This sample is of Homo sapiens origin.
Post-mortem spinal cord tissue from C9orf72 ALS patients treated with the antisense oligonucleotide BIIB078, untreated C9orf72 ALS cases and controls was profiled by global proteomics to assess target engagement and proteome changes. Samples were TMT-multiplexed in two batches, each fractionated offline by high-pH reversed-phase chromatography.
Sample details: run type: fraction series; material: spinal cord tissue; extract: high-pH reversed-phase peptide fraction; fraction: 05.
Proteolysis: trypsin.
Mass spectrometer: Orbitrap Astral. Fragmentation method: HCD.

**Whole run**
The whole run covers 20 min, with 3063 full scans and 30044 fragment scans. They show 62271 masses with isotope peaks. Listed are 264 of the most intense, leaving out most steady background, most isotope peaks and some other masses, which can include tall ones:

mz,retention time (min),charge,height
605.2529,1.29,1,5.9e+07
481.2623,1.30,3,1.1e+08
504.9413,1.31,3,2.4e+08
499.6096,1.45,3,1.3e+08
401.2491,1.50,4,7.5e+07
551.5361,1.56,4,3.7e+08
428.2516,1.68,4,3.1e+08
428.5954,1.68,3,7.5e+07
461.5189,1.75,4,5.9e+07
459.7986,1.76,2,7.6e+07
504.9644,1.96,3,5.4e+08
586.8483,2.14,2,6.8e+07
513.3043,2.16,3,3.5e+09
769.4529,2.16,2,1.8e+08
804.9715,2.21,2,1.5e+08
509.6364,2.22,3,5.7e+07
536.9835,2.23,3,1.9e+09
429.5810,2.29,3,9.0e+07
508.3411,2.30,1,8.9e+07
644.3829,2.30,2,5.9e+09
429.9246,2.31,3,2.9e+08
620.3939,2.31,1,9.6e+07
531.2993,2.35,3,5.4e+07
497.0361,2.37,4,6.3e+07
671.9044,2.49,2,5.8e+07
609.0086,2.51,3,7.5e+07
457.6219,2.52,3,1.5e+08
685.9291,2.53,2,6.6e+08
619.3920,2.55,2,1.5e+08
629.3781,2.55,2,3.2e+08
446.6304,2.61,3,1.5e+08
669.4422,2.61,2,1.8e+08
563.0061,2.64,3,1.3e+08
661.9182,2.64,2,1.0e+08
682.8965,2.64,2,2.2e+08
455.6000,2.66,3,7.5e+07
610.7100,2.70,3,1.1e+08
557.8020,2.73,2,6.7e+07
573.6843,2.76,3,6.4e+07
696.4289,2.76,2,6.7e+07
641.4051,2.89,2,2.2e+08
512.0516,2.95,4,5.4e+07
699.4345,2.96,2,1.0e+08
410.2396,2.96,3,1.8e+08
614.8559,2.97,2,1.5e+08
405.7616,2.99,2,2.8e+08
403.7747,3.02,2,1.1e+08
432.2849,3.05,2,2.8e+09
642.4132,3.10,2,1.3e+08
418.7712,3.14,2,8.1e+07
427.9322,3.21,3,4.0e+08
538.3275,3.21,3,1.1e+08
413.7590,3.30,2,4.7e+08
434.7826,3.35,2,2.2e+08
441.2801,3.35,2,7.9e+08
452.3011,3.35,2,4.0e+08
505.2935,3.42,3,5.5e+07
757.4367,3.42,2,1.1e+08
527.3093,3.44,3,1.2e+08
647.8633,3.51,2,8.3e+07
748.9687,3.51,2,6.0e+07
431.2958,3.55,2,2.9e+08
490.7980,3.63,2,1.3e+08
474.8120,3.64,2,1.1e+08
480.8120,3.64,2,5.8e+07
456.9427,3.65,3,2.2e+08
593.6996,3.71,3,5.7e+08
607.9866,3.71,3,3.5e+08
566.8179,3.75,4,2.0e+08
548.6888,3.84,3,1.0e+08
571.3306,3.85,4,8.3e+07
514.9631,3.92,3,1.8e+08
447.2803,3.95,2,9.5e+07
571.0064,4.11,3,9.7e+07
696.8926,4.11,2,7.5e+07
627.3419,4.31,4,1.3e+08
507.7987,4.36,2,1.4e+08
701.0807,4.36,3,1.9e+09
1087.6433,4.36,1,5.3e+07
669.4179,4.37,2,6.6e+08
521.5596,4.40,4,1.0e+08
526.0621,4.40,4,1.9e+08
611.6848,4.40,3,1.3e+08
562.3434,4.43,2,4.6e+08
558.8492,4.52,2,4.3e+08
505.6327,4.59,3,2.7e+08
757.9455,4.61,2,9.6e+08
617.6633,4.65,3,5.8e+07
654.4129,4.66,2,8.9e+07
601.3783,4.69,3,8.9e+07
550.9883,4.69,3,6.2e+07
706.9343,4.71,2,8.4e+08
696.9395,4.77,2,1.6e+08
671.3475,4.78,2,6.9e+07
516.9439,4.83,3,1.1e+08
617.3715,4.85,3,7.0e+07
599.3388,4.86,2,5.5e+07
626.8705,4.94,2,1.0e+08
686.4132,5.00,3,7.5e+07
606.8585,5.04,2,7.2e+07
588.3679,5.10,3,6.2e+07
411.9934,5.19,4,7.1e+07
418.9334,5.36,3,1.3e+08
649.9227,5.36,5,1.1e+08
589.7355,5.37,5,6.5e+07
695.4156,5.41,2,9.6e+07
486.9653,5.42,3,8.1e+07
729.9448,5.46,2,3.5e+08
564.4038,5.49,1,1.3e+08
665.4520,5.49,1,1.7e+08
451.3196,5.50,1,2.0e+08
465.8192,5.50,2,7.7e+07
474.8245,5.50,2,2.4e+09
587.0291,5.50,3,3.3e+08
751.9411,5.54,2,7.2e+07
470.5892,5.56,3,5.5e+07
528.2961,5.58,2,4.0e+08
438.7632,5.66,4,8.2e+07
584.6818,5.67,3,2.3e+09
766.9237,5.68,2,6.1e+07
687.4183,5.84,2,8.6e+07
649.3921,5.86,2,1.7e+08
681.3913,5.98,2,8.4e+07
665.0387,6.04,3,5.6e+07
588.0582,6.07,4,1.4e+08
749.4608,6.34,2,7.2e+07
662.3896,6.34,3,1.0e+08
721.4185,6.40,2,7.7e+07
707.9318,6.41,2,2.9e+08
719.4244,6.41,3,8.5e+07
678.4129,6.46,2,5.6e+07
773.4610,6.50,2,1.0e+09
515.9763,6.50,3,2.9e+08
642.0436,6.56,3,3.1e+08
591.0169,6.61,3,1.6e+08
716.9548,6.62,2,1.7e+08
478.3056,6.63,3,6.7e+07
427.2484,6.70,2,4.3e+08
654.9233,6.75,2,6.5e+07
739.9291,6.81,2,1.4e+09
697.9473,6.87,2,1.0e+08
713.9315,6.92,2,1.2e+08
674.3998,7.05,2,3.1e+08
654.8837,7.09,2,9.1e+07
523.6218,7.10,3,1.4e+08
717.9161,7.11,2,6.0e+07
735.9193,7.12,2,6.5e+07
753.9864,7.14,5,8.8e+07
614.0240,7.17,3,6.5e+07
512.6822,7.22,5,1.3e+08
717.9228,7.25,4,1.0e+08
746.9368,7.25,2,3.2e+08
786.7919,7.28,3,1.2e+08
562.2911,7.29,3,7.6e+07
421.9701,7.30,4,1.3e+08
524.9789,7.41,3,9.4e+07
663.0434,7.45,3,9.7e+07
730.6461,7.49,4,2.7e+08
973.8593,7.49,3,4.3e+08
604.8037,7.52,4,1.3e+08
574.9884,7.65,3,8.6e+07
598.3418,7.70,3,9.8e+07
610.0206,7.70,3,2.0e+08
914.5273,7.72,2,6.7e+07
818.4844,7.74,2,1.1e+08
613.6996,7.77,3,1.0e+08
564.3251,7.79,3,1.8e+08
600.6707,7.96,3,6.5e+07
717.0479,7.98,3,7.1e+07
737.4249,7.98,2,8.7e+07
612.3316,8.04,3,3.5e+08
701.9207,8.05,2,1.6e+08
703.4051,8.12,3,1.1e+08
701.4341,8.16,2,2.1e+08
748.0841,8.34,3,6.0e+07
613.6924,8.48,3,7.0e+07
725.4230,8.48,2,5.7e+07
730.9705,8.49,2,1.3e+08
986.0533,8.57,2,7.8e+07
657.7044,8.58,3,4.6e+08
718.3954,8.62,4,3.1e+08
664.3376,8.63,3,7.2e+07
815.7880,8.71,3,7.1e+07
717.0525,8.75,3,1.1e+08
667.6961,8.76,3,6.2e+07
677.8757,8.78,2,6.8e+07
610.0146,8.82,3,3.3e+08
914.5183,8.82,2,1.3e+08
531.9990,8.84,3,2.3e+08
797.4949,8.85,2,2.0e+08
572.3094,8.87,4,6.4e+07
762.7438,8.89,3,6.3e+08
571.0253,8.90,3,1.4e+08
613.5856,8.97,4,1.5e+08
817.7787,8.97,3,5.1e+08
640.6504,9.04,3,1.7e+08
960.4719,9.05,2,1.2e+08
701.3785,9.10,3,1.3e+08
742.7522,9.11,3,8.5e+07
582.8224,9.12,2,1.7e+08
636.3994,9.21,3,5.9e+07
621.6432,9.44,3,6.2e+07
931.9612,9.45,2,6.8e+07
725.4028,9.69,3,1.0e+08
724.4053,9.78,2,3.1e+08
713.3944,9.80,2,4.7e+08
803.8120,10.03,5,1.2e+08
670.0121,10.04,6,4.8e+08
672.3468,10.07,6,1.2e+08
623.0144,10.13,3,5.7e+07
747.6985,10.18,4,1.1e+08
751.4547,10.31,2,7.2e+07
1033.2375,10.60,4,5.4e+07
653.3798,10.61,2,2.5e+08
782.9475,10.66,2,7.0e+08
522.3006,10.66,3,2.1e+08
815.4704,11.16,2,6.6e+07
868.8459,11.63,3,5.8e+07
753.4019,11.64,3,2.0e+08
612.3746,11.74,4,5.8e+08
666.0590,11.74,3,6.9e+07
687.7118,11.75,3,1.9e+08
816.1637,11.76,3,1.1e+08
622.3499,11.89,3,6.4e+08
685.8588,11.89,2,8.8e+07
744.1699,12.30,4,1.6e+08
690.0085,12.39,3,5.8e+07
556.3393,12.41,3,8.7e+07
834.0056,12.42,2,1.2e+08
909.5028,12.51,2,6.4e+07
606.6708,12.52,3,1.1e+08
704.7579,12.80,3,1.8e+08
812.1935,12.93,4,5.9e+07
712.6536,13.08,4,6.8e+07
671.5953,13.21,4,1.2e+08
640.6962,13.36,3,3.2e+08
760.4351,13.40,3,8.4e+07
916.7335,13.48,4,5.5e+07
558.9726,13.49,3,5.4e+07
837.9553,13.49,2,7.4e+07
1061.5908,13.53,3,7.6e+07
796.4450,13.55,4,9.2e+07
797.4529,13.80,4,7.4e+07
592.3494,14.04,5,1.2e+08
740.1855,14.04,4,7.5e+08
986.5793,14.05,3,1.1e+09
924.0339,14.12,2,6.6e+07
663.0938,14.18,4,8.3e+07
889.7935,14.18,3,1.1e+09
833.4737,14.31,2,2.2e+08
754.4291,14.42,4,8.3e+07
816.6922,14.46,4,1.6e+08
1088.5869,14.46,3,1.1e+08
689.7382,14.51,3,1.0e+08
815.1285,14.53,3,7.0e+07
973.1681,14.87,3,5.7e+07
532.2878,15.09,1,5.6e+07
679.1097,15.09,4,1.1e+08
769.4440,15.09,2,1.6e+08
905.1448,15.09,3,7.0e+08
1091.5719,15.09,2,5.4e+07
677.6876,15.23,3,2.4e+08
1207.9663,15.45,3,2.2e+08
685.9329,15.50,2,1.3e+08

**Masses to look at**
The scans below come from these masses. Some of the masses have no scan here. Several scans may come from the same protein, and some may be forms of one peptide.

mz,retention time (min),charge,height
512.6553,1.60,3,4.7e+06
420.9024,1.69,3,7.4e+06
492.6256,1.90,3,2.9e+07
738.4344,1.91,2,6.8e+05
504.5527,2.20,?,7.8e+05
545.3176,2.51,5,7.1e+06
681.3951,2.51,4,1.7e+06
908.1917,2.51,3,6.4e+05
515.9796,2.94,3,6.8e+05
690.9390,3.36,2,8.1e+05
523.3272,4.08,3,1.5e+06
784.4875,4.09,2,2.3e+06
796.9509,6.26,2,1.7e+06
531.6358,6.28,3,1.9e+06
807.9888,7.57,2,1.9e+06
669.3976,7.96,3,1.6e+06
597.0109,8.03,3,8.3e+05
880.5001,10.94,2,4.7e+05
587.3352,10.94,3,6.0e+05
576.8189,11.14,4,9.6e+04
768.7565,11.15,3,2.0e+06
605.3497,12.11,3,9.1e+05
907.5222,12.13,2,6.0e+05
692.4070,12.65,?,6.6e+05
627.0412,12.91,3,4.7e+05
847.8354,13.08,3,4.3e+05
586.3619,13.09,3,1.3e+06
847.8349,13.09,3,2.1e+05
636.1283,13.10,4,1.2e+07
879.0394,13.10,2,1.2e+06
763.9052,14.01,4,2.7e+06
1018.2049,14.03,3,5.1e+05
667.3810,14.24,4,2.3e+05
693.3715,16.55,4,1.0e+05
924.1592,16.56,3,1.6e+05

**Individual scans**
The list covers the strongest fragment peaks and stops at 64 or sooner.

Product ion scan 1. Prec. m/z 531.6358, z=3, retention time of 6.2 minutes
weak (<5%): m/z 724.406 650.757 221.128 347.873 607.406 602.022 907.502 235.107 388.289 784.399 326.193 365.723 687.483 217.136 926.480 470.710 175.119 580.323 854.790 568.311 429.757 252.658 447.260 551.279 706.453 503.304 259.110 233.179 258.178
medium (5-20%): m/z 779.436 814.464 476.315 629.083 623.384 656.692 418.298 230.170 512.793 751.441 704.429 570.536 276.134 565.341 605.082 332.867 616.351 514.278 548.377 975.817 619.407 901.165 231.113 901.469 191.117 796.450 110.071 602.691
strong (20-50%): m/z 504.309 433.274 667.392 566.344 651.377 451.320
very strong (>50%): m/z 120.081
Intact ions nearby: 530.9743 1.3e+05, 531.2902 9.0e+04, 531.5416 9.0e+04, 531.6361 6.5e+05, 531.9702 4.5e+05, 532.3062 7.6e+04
Plausible peptides:
- (tmtpro)-QAFQFTDK(tmtpro) (confidence 0.99)
Protein: Peroxiredoxin-1 (PRDX1, Q06830)
Peak identities: 120.08 [immonium F], 504.31 [b2], 433.27 [b1], 667.39 [y3], 566.34 [y2], 651.38 [b3], 451.32 [y1], 779.44 [b4], 814.46 [y4], 476.32 [a2], 623.38 [a3], 751.44 [a4], 276.13 [internal-FQ], 796.45 [y4-H2O]

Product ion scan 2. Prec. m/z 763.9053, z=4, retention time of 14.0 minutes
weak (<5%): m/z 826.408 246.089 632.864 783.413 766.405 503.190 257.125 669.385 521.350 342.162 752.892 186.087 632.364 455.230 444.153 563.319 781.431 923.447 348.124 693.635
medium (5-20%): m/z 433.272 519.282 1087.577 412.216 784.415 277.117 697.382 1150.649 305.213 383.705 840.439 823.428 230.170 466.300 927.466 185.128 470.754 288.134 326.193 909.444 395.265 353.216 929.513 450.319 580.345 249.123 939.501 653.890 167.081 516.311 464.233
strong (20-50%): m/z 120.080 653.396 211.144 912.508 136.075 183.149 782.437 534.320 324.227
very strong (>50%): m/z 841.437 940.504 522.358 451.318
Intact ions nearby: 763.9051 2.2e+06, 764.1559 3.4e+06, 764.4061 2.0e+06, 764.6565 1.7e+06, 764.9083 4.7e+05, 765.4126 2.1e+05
Plausible peptides:
- (tmtpro)-QTYSGVPIIAANMDTVGTFEMAK(tmtpro) (confidence 0.99)
Protein: GMP reductase 2 (GMPR2, Q9P2T1)
Peak identities: 841.44 [b5], 940.50 [b6], 522.36 [y2], 451.32 [y1], 120.08 [immonium F], 653.40 [y3], 211.14 [internal-PI], 912.51 [a6], 136.08 [immonium Y], 183.15 [internal-PI-CO], 782.44 [y4], 534.32 [b2], 324.23 [internal-PII], 433.27 [b1], 1087.58 [y7], 784.42 [b4], 277.12 [internal-FE], 697.38 [b3], 1150.65 [b8], 305.21 [tag ion], 823.43 [b5-H2O], 466.30 [internal-PIIAA], 185.13 [internal-IA], 395.27 [internal-PIIA], 929.51 [y5], 580.35 [internal-PIIAAN], 249.12 [internal-TF], 516.31 [b2-H2O], 246.09 [internal-NM], 766.41 [b4-H2O], 257.13 [internal-AAN], 669.39 [a3], 186.09 [internal-AN], 348.12 [internal-MDT]

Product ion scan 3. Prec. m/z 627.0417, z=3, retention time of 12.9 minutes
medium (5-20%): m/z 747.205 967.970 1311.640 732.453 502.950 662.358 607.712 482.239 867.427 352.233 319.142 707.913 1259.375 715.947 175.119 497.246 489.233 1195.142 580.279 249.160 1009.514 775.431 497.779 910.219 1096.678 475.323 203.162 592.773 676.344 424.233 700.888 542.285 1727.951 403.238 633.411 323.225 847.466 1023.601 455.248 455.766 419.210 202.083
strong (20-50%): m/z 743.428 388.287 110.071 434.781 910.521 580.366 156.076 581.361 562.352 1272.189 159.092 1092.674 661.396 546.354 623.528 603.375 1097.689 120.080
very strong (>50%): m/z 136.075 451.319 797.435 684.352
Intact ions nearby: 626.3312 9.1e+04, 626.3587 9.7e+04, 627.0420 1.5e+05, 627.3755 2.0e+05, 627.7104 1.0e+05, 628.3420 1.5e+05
Plausible peptides:
- (tmtpro)-YSELIILYEK(tmtpro) (confidence 0.99)
Protein: Vam6/Vps39-like protein (VPS39, Q96JC1)
Peak identities: 136.08 [immonium Y], 451.32 [y1], 797.44 [b4], 684.35 [b3], 743.43 [y3], 910.52 [b5], 580.37 [y2], 562.35 [y2-H2O], 1023.60 [b6]

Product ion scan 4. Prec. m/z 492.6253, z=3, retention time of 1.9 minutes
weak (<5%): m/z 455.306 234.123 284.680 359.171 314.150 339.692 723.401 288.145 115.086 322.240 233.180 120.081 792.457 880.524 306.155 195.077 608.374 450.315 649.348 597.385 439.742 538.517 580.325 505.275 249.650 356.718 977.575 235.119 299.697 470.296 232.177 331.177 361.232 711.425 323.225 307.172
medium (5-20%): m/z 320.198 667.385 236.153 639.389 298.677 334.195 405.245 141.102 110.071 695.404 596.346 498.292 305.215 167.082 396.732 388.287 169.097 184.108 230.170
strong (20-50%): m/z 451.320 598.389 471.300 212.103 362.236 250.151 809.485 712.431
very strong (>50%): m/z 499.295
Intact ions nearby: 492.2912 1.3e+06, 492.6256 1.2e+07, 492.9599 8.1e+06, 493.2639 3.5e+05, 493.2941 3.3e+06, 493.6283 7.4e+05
Plausible peptides:
- (tmtpro)-GHPAPNFK(tmtpro) (confidence 0.99)
Protein: Peroxiredoxin-1 (PRDX1, Q06830)
Peak identities: 499.30 [b2], 451.32 [y1], 598.39 [y2], 471.30 [a2], 212.10 [internal-PN], 362.24 [b1], 250.15 [b2++], 809.49 [y4], 712.43 [y3], 667.39 [b4], 639.39 [a4], 298.68 [b3++], 334.20 [b4++], 405.25 [y4++], 141.10 [internal-PA-CO], 110.07 [immonium H], 695.40 [y3-NH3], 596.35 [b3], 305.22 [tag ion], 396.73 [y4-NH3++], 169.10 [internal-PA], 184.11 [internal-PN-CO], 359.17 [internal-PNF], 120.08 [immonium F], 792.46 [y4-NH3], 880.52 [y5], 306.16 [internal-HPA], 439.74 [b6++], 356.72 [y3++], 977.58 [y6], 235.12 [internal-HP], 299.70 [y2++]

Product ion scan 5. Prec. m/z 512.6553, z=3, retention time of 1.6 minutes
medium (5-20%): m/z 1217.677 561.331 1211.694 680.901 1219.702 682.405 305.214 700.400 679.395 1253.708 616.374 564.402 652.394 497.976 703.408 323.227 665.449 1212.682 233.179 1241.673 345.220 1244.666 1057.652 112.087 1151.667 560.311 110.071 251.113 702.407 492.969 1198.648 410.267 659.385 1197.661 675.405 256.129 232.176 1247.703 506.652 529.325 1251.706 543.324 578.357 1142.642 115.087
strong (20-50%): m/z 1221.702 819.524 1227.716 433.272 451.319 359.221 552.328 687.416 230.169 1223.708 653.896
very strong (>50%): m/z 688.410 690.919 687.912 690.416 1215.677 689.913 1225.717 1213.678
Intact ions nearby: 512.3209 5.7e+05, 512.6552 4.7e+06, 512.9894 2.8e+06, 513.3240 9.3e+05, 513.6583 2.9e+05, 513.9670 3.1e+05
Plausible peptides:
- (tmtpro)-QQRPGTIK(tmtpro) (confidence 0.90)
Protein: Ubiquitin-associated and SH3 domain-containing protein B (UBASH3B, Q8TF42)
Peak identities: 819.52 [y5], 433.27 [b1], 451.32 [y1], 359.22 [b3++], 561.33 [b2], 305.21 [tag ion], 700.40 [b3-NH3], 564.40 [y2], 665.45 [y3], 112.09 [immonium R-NH3], 410.27 [y5++], 506.65 [parent-H2O+++], 543.32 [b7++]

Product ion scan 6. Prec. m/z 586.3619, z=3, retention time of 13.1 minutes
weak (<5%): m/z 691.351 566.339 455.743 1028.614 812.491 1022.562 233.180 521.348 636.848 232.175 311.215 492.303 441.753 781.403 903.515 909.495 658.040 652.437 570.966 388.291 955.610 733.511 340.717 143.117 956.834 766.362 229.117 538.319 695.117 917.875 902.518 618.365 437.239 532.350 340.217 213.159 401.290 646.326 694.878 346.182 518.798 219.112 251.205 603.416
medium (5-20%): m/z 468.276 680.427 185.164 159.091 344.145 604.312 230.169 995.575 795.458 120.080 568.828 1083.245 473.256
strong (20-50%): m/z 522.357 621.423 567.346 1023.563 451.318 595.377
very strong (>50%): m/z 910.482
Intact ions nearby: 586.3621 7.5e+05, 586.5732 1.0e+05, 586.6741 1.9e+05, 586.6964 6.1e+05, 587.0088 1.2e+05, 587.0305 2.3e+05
Plausible peptides:
- (tmtpro)-YVLDDLIVAK(tmtpro) (confidence 0.99)
Protein: Exocyst complex component 3 (EXOC3, O60645)
Peak identities: 910.48 [b5], 522.36 [y2], 621.42 [y3], 567.35 [b2], 1023.56 [b6], 451.32 [y1], 468.28 [b1], 680.43 [b3], 185.16 [internal-VL-CO], 344.15 [internal-LDD], 995.58 [a6], 795.46 [b4], 311.22 [y3++], 652.44 [a3], 229.12 [internal-LD], 213.16 [internal-VL], 603.42 [y3-H2O]

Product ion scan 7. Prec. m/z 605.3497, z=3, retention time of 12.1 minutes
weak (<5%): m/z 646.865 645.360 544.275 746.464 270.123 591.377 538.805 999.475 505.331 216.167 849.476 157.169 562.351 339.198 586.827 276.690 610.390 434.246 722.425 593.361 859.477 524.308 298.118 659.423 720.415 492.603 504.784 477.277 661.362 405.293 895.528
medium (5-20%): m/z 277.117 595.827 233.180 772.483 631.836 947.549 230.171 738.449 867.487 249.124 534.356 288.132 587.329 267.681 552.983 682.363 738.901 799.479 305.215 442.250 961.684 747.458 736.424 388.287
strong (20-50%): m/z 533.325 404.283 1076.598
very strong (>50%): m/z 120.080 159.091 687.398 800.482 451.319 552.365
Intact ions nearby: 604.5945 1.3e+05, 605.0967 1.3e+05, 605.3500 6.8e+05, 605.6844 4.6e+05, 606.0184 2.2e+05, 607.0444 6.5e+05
Plausible peptides:
- (tmtpro)-VEPGLFEWTK(tmtpro) (confidence 0.80)
- (tmtpro)-VEPGIFEWTK(tmtpro) (confidence 0.15)
These differ only by I and L, which have the same mass.
Protein: Ubiquitin-associated and SH3 domain-containing protein B (UBASH3B, Q8TF42) (or a close relative)
Peak identities, taking the likeliest candidate: 120.08 [immonium F], 159.09 [immonium W], 687.40 [b4], 800.48 [b5], 451.32 [y1], 552.37 [y2], 533.33 [b2], 404.28 [b1], 1076.60 [b7], 277.12 [internal-FE], 772.48 [a5], 947.55 [b6], 738.45 [y3], 867.49 [y4], 249.12 [internal-FE-CO], 534.36 [y2-H2O], 288.13 [internal-WT], 267.68 [y2-H2O++], 305.22 [tag ion], 544.28 [internal-PGLFE], 270.12 [internal-WT-H2O], 505.33 [a2], 849.48 [y4-H2O], 276.69 [y2++], 434.25 [y4++]

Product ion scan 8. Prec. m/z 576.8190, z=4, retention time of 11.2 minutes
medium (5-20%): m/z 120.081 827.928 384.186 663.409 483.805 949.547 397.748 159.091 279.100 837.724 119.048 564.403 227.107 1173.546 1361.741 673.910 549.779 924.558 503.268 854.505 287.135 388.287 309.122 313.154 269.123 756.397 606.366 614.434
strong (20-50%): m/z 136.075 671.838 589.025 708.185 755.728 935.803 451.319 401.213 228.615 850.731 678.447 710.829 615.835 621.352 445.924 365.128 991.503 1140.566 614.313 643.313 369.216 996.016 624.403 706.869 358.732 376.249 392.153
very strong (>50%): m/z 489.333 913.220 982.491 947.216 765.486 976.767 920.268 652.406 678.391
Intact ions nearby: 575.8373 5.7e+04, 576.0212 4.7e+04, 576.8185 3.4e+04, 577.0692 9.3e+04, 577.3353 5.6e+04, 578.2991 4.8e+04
Plausible peptides:
- (tmtpro)-ALYLIATNGTPELQNPER (confidence 0.99)
Protein: Serine/threonine-protein kinase PAK 3 (PAK3, O75914)
Peak identities: 489.33 [b2], 982.49 [y8], 765.49 [b4], 136.08 [immonium Y], 401.21 [y3], 1140.57 [y10], 643.31 [y5], 624.40 [a3], 376.25 [b1], 384.19 [y3-NH3], 287.14 [y2-NH3], 313.15 [y5-H2O++], 756.40 [y6]

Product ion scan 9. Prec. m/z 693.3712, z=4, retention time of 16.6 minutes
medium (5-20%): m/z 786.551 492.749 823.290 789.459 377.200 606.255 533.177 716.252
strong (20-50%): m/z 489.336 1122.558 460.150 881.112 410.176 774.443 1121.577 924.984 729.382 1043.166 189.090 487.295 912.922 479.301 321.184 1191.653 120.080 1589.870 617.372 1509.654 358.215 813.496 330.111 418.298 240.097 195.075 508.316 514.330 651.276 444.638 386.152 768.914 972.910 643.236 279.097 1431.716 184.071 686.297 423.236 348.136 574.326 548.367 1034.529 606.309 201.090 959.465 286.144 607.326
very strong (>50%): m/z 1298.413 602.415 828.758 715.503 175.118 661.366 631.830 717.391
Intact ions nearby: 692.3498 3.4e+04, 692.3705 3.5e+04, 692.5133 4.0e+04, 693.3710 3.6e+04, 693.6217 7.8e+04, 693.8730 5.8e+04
Plausible peptides:
- (tmtpro)-LAILAEQYDQSISEMLSSQALR (confidence 0.99)
Protein: Isoform 2 of Serine/threonine-protein kinase TAO2 (TAOK2, Q9UL54-2)
Peak identities: 602.42 [b3], 715.50 [b4], 175.12 [y1], 661.37 [y6], 489.34 [b2], 774.44 [y7], 1121.58 [y10], 487.30 [y4], 418.30 [b1], 1431.72 [y13-H2O], 574.33 [y5], 1034.53 [y9], 786.55 [b5]

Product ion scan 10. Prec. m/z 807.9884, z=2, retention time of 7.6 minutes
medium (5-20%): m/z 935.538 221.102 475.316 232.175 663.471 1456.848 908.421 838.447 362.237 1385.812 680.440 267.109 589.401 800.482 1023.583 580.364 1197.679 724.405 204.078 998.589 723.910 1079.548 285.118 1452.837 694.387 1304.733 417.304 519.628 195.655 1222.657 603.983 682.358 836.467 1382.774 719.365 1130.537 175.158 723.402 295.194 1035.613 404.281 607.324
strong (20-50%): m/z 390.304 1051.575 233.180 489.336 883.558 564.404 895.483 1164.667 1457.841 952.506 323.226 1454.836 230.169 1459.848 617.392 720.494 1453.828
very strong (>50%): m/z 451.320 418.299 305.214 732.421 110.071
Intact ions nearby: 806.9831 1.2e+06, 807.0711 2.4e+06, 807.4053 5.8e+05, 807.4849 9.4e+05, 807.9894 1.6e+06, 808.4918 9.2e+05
Plausible peptides:
- (tmtpro)-IAQDYGVLK(tmtpro) (confidence 0.99)
Protein: Peroxiredoxin-1 (PRDX1, Q06830)
Peak identities: 451.32 [y1], 418.30 [b1], 305.21 [tag ion], 732.42 [b4], 390.30 [a1], 1051.58 [b7], 489.34 [b2], 883.56 [y5], 564.40 [y2], 895.48 [b5], 1164.67 [b8], 952.51 [b6], 617.39 [b3], 720.49 [y4], 663.47 [y3], 589.40 [a3], 1023.58 [a7], 1197.68 [y8], 998.59 [y6]

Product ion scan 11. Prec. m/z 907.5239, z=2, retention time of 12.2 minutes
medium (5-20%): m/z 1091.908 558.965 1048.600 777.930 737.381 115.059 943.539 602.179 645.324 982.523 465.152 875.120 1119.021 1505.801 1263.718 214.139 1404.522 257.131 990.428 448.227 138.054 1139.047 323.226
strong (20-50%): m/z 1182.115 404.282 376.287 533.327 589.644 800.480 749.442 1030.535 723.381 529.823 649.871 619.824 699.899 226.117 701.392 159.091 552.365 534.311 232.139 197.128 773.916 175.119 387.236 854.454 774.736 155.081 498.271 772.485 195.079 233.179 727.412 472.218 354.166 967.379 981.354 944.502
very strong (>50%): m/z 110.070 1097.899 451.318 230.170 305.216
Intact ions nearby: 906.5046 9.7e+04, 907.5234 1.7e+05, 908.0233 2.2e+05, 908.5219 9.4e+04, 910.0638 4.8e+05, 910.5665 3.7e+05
Plausible peptides:
- (tmtpro)-VEPGLFEWTK(tmtpro) (confidence 0.80)
- (tmtpro)-VEPGIFEWTK(tmtpro) (confidence 0.15)
These differ only by I and L, which have the same mass.
Protein: Ubiquitin-associated and SH3 domain-containing protein B (UBASH3B, Q8TF42) (or a close relative)
Peak identities, taking the likeliest candidate: 451.32 [y1], 305.22 [tag ion], 404.28 [b1], 376.29 [a1], 533.33 [b2], 800.48 [b5], 159.09 [immonium W], 552.37 [y2], 772.49 [a5]

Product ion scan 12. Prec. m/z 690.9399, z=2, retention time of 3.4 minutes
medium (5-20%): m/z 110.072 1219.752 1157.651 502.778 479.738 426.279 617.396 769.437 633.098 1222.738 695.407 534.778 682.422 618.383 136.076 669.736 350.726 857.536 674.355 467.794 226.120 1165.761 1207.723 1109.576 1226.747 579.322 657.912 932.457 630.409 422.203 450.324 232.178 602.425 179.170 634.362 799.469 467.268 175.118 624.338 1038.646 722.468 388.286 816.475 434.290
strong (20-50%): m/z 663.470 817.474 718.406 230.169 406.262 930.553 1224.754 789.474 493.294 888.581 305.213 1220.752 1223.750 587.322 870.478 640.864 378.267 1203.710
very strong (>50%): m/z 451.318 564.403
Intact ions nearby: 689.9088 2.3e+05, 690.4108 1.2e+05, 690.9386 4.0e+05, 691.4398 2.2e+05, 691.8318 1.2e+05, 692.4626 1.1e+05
Plausible peptides:
- (tmtpro)-TSPQVIK(tmtpro) (confidence 0.95)
Protein: Delta-1-pyrroline-5-carboxylate dehydrogenase, mitochondrial (ALDH4A1, P30038)
Peak identities: 451.32 [y1], 564.40 [y2], 663.47 [y3], 817.47 [b5], 718.41 [b4], 406.26 [b1], 930.55 [b6], 789.47 [a5], 493.29 [b2], 888.58 [y5], 305.21 [tag ion], 378.27 [a1], 682.42 [parent-NH3++], 799.47 [b5-H2O], 434.29 [y1-NH3]

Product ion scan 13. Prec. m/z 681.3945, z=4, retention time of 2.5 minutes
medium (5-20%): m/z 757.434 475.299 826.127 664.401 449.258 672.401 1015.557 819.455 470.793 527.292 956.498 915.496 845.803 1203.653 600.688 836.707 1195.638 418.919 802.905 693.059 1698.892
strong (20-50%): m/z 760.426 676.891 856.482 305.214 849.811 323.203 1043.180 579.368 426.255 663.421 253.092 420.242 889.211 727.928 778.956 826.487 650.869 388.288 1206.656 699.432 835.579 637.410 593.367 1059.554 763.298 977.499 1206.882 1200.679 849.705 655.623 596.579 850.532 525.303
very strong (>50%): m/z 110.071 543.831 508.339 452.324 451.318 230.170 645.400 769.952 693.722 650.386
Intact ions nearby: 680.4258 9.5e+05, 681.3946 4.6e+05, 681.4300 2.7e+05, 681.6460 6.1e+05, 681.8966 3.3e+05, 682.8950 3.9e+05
Plausible peptides:
- (tmtpro)-DK(tmtpro)PHVNVGTIGHVDHGK(tmtpro) (confidence 0.99)
Protein: Elongation factor Tu, mitochondrial (TUFM, P49411)
Peak identities: 110.07 [immonium H], 543.83 [b4++], 508.34 [y2], 451.32 [y1], 645.40 [y3], 769.95 [b9-H2O++], 650.39 [b6++], 760.43 [y4], 676.89 [parent-H2O++++], 305.21 [tag ion], 323.20 [y3++], 420.24 [b1], 778.96 [b9++], 826.49 [b10-H2O++], 593.37 [b5++], 475.30 [b3++], 527.29 [y7++]

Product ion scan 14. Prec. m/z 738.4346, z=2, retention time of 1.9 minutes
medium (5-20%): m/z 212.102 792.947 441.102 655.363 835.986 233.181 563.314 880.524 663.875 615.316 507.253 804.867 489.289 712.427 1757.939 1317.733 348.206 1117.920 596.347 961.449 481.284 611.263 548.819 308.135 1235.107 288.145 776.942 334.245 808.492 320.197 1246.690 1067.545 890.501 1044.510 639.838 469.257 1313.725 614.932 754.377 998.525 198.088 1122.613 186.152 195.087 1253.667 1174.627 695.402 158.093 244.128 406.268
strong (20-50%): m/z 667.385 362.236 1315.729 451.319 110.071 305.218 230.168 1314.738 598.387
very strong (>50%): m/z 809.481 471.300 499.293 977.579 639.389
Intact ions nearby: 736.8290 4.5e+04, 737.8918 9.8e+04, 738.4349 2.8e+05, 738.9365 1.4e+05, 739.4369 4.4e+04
The same neutral mass as scan 4, at another charge and at about the same time. Shared peaks include scan 4's b3, b4, y1, y2, y3, y4, y5 and y6.
Plausible peptides:
- (tmtpro)-GHPAPNFK(tmtpro) (confidence 0.99)
Protein: Peroxiredoxin-1 (PRDX1, Q06830)
Peak identities: 809.48 [y4], 471.30 [a2], 499.29 [b2], 977.58 [y6], 639.39 [a4], 667.39 [b4], 362.24 [b1], 451.32 [y1], 110.07 [immonium H], 598.39 [y2], 212.10 [internal-PN], 880.52 [y5], 489.29 [y6++], 712.43 [y3], 596.35 [b3], 481.28 [b2-H2O], 695.40 [y3-NH3]

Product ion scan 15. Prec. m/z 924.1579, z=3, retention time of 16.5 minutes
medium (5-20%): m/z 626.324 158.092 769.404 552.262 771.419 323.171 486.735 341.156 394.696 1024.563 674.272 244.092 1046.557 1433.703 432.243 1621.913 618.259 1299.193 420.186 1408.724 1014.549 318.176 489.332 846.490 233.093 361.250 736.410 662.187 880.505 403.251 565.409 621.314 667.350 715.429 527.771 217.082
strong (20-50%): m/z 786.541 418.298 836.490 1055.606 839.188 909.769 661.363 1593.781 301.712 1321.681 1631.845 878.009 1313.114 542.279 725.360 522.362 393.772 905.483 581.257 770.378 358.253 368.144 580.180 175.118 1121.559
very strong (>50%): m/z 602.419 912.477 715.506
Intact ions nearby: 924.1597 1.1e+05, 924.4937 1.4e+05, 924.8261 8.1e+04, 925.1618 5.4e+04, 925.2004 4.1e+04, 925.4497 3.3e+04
The same neutral mass as scan 9, in a different charge state and at about the same time. The peaks in common include that scan's b1, b2, b3, b4, b5, y1, y6 and y10.
Plausible peptides:
- (tmtpro)-LAILAEQYDQSISEMLSSQALR (confidence 0.99)
Protein: Isoform 2 of Serine/threonine-protein kinase TAO2 (TAOK2, Q9UL54-2)
Peak identities: 602.42 [b3], 715.51 [b4], 786.54 [b5], 418.30 [b1], 661.36 [y6], 1321.68 [y12], 725.36 [y13++], 905.48 [y8], 175.12 [y1], 1121.56 [y10], 158.09 [y1-NH3], 489.33 [b2]

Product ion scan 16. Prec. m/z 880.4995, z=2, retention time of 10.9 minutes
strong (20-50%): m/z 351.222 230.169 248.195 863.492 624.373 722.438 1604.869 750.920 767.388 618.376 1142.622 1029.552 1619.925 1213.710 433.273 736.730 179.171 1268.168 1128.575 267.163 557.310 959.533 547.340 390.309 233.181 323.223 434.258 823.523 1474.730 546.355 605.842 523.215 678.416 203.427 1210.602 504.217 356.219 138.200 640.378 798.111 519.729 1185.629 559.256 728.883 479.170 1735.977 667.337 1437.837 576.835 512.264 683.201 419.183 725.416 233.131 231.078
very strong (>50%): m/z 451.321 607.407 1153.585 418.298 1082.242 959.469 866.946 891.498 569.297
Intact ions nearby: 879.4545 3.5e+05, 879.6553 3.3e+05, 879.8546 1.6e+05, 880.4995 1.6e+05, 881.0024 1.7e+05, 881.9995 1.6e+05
Plausible peptides:
- (tmtpro)-LEALC(cam)FDGVK(tmtpro) (confidence 0.99)
Protein: Eukaryotic translation initiation factor 1A, Y-chromosomal (EIF1AY, O14602)
Peak identities: 451.32 [y1], 607.41 [y3], 1153.59 [b7], 418.30 [b1], 891.50 [b5], 863.49 [a5], 722.44 [y4], 618.38 [b3], 1142.62 [y7], 1029.55 [y6], 547.34 [b2], 390.31 [a1], 1210.60 [b8]

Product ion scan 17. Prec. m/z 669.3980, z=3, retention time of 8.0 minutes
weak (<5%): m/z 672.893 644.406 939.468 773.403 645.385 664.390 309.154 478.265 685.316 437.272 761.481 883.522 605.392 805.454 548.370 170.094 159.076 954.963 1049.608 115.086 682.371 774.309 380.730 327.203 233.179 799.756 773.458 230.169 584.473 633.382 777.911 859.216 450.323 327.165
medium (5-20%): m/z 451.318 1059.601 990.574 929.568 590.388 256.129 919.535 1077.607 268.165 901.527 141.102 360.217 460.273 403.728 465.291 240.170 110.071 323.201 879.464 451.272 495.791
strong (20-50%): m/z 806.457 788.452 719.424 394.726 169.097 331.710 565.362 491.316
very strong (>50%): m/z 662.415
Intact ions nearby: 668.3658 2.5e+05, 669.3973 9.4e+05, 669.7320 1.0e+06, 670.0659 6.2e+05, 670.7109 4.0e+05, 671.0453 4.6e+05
Plausible peptides:
- (tmtpro)-SVVESIASPAVPNK(tmtpro) (confidence 0.99)
Protein: Serine/threonine-protein kinase PAK 3 (PAK3, O75914)
Peak identities: 662.42 [y3], 806.46 [b5], 788.45 [b5-H2O], 719.42 [b4], 169.10 [internal-PA], 331.71 [y3++], 565.36 [y2], 491.32 [b2], 451.32 [y1], 1059.60 [b8-H2O], 990.57 [b7], 929.57 [y6], 590.39 [b3], 256.13 [internal-ASP], 919.54 [b6], 1077.61 [b8], 268.17 [internal-PAV], 901.53 [b6-H2O], 141.10 [internal-PA-CO], 465.29 [y6++], 323.20 [y3-NH3++], 644.41 [y3-H2O], 645.39 [y3-NH3], 761.48 [y4], 159.08 [internal-AS], 1049.61 [a8], 327.17 [internal-ASPA]

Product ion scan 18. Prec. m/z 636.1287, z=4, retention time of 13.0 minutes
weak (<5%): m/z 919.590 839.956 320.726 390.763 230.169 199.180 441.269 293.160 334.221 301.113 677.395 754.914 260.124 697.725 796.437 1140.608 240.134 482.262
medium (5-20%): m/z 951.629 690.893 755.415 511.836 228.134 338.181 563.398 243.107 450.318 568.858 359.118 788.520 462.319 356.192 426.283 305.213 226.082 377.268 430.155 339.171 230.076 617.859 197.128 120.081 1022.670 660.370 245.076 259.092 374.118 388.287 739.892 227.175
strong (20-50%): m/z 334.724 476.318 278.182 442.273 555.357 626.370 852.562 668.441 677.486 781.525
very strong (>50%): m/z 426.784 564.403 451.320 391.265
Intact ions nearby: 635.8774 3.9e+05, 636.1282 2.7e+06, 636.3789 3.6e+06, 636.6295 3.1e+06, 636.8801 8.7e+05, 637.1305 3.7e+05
Plausible peptides:
- (tmtpro)-HILLAVANDEELNQLLK(tmtpro) (confidence 0.99)
Protein: Core histone macro-H2A.2 (MACROH2A2, Q9P0M6) (or a close relative)
Peak identities: 426.78 [b5++], 564.40 [y2], 451.32 [y1], 391.27 [b4++], 334.72 [b3++], 476.32 [b6++], 278.18 [b2++], 442.27 [b1], 555.36 [b2], 626.37 [b9++], 852.56 [b5], 668.44 [b3], 677.49 [y3], 781.53 [b4], 951.63 [b6], 690.89 [b10++], 755.42 [b11++], 511.84 [b7++], 228.13 [internal-LN], 243.11 [internal-NQ], 568.86 [b8++], 359.12 [internal-NDE], 788.52 [y4-NH3], 356.19 [internal-LNQ], 305.21 [tag ion], 430.16 [internal-ANDE], 230.08 [internal-ND], 617.86 [b9-NH3++], 1022.67 [b7], 245.08 [internal-DE], 259.09 [internal-EE], 374.12 [internal-DEE], 227.18 [internal-IL], 919.59 [y5], 199.18 [internal-IL-CO], 301.11 [internal-AND]

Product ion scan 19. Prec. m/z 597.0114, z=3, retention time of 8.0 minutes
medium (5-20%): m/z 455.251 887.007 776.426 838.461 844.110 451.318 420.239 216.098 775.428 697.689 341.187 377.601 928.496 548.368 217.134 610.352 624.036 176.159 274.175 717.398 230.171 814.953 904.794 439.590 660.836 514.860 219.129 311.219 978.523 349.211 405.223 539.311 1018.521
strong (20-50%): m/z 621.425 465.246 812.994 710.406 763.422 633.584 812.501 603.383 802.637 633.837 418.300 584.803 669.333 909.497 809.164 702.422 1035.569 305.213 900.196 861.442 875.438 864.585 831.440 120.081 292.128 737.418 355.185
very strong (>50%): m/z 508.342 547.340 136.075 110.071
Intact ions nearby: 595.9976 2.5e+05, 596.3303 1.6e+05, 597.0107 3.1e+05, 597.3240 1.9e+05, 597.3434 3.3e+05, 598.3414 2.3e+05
Plausible peptides:
- (tmtpro)-LEYQAC(cam)VLGK(tmtpro) (confidence 0.99)
Protein: Testican-3 (SPOCK3, Q9BQ16)
Peak identities: 508.34 [y2], 547.34 [b2], 136.08 [immonium Y], 621.43 [y3], 710.41 [b3], 418.30 [b1], 909.50 [b5], 305.21 [tag ion], 838.46 [b4], 451.32 [y1], 311.22 [y3++]

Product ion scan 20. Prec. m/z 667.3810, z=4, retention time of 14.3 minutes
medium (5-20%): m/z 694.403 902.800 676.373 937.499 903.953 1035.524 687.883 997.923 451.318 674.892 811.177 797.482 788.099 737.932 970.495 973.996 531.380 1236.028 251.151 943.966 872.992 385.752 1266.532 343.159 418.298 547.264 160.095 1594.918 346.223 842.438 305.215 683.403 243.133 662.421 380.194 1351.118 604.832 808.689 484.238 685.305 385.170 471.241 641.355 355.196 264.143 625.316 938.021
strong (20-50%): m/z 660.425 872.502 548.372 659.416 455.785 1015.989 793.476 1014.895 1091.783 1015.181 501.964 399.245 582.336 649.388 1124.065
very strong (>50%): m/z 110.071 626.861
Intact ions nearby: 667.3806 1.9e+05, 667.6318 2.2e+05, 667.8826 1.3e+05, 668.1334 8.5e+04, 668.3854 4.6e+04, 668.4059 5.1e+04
Plausible peptides:
- (tmtpro)-ILEHLLNDLHLEEVQDK(tmtpro) (confidence 0.99)
Protein: Rap guanine nucleotide exchange factor 5 (RAPGEF5, Q92565)
Peak identities: 110.07 [immonium H], 626.86 [b8++], 660.43 [b3], 455.79 [b5++], 793.48 [y4], 399.25 [b4++], 582.34 [b12+++], 694.40 [y3], 451.32 [y1], 674.89 [b9-NH3++], 797.48 [b4], 531.38 [b2], 872.99 [b12++], 343.16 [internal-LND], 418.30 [b1], 305.22 [tag ion], 683.40 [b9++], 380.19 [internal-LEH], 471.24 [internal-LEEV]

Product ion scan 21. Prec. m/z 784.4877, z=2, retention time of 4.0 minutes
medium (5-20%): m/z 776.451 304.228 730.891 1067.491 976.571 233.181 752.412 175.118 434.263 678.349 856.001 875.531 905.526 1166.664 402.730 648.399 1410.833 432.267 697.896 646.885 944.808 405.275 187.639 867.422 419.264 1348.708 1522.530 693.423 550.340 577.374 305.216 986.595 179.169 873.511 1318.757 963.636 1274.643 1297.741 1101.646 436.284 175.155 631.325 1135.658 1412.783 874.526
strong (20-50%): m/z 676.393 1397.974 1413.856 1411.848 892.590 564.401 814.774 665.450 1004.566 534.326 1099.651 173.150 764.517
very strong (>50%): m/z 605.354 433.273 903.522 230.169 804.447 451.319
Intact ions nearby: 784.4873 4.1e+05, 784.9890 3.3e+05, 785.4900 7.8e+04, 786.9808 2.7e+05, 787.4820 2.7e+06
Plausible peptides:
- (tmtpro)-QTAAQVTLK(tmtpro) (confidence 0.99)
Protein: Core histone macro-H2A.2 (MACROH2A2, Q9P0M6)
Peak identities: 605.35 [b3], 433.27 [b1], 903.52 [b6], 804.45 [b5], 451.32 [y1], 676.39 [b4], 892.59 [y5], 564.40 [y2], 665.45 [y3], 1004.57 [b7], 534.33 [b2], 1099.65 [b8-H2O], 764.52 [y4], 776.45 [a5], 976.57 [a7], 875.53 [a6], 648.40 [a4], 405.28 [a1], 305.22 [tag ion]

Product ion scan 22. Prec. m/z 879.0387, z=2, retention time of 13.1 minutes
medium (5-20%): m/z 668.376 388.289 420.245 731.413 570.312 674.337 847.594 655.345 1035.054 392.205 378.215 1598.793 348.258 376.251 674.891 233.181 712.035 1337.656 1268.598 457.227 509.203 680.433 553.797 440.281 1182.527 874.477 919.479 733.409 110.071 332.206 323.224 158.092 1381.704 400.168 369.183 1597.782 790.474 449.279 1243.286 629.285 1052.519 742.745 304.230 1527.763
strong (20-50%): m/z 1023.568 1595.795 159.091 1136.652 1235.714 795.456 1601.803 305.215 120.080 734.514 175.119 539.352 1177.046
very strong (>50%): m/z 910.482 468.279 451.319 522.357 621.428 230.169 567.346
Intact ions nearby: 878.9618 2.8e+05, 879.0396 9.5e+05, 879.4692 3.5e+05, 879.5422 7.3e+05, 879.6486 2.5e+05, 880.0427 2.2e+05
Same neutral mass as scan 6, at another charge and at about the same time. Recurring here: scan 6's b2, b3, b4, b5, b6, y1, y2 and y3.
Plausible peptides:
- (tmtpro)-YVLDDLIVAK(tmtpro) (confidence 0.99)
Protein: Exocyst complex component 3 (EXOC3, O60645)
Peak identities: 910.48 [b5], 468.28 [b1], 451.32 [y1], 522.36 [y2], 621.43 [y3], 567.35 [b2], 1023.57 [b6], 1136.65 [b7], 1235.71 [b8], 795.46 [b4], 305.22 [tag ion], 734.51 [y4], 539.35 [a2], 847.59 [y5], 457.23 [internal-LDDL], 680.43 [b3], 440.28 [a1]

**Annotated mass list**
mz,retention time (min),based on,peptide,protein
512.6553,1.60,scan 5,(tmtpro)-QQRPGTIK(tmtpro),UBASH3B
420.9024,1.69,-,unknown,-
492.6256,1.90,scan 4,(tmtpro)-GHPAPNFK(tmtpro),PRDX1
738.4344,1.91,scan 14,(tmtpro)-GHPAPNFK(tmtpro),PRDX1
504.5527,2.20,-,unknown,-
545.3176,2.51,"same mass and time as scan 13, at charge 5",(tmtpro)-DK(tmtpro)PHVNVGTIGHVDHGK(tmtpro),TUFM
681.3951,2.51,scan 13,(tmtpro)-DK(tmtpro)PHVNVGTIGHVDHGK(tmtpro),TUFM
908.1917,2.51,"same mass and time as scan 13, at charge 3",(tmtpro)-DK(tmtpro)PHVNVGTIGHVDHGK(tmtpro),TUFM
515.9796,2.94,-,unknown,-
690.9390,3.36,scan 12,(tmtpro)-TSPQVIK(tmtpro),ALDH4A1
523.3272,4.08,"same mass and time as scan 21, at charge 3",(tmtpro)-QTAAQVTLK(tmtpro),MACROH2A2
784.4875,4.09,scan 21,(tmtpro)-QTAAQVTLK(tmtpro),MACROH2A2
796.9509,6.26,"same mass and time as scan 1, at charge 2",(tmtpro)-QAFQFTDK(tmtpro),PRDX1
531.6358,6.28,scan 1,(tmtpro)-QAFQFTDK(tmtpro),PRDX1
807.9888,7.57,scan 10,(tmtpro)-IAQDYGVLK(tmtpro),PRDX1
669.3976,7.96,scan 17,(tmtpro)-SVVESIASPAVPNK(tmtpro),PAK3
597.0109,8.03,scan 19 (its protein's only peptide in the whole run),(tmtpro)-LEYQAC(cam)VLGK(tmtpro),SPOCK3 (rests on one peptide)
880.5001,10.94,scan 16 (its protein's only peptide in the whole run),(tmtpro)-LEALC(cam)FDGVK(tmtpro),EIF1AY (rests on one peptide)
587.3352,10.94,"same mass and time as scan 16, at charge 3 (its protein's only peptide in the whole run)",(tmtpro)-LEALC(cam)FDGVK(tmtpro),EIF1AY (rests on one peptide)
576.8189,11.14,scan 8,(tmtpro)-ALYLIATNGTPELQNPER,PAK3
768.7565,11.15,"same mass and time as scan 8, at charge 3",(tmtpro)-ALYLIATNGTPELQNPER,PAK3
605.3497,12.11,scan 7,(tmtpro)-VEPGLFEWTK(tmtpro) (I or L uncertain),UBASH3B (or a close relative)
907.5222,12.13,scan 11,(tmtpro)-VEPGLFEWTK(tmtpro) (I or L uncertain),UBASH3B (or a close relative)
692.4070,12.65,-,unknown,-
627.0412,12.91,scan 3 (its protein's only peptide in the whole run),(tmtpro)-YSELIILYEK(tmtpro),VPS39 (rests on one peptide)
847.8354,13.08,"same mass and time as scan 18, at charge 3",(tmtpro)-HILLAVANDEELNQLLK(tmtpro),MACROH2A2 (or a close relative)
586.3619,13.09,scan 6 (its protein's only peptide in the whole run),(tmtpro)-YVLDDLIVAK(tmtpro),EXOC3 (rests on one peptide)
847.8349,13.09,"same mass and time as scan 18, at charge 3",(tmtpro)-HILLAVANDEELNQLLK(tmtpro),MACROH2A2 (or a close relative)
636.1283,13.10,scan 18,(tmtpro)-HILLAVANDEELNQLLK(tmtpro),MACROH2A2 (or a close relative)
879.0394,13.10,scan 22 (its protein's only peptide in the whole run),(tmtpro)-YVLDDLIVAK(tmtpro),EXOC3 (rests on one peptide)
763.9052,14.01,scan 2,(tmtpro)-QTYSGVPIIAANMDTVGTFEMAK(tmtpro),GMPR2
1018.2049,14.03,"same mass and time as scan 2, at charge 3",(tmtpro)-QTYSGVPIIAANMDTVGTFEMAK(tmtpro),GMPR2
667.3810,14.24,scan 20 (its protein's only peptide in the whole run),(tmtpro)-ILEHLLNDLHLEEVQDK(tmtpro),RAPGEF5 (rests on one peptide)
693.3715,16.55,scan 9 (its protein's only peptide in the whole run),(tmtpro)-LAILAEQYDQSISEMLSSQALR,TAOK2 (rests on one peptide)
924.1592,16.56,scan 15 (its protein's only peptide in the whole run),(tmtpro)-LAILAEQYDQSISEMLSSQALR,TAOK2 (rests on one peptide)

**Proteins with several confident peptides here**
- Scans 1, 4, 10 and 14: 3 peptides of Peroxiredoxin-1 (PRDX1, Q06830). These scans cover residues 9-16, 112-120 and 161-168 of its 199 residues.
- Scans 5, 7 and 11: 2 peptides of Ubiquitin-associated and SH3 domain-containing protein B (UBASH3B, Q8TF42). These scans cover residues 29-36 and 495-504 of its 649 residues. 1 of the peptides could also come from a close relative.
- Scans 8 and 17: 2 peptides of Serine/threonine-protein kinase PAK 3 (PAK3, O75914). These scans cover residues 220-233 and 485-502 of its 559 residues.
- Scans 18 and 21: 2 peptides of Core histone macro-H2A.2 (MACROH2A2, Q9P0M6). These scans cover residues 80-96 and 324-332 of its 372 residues. 1 of the peptides could also come from a close relative.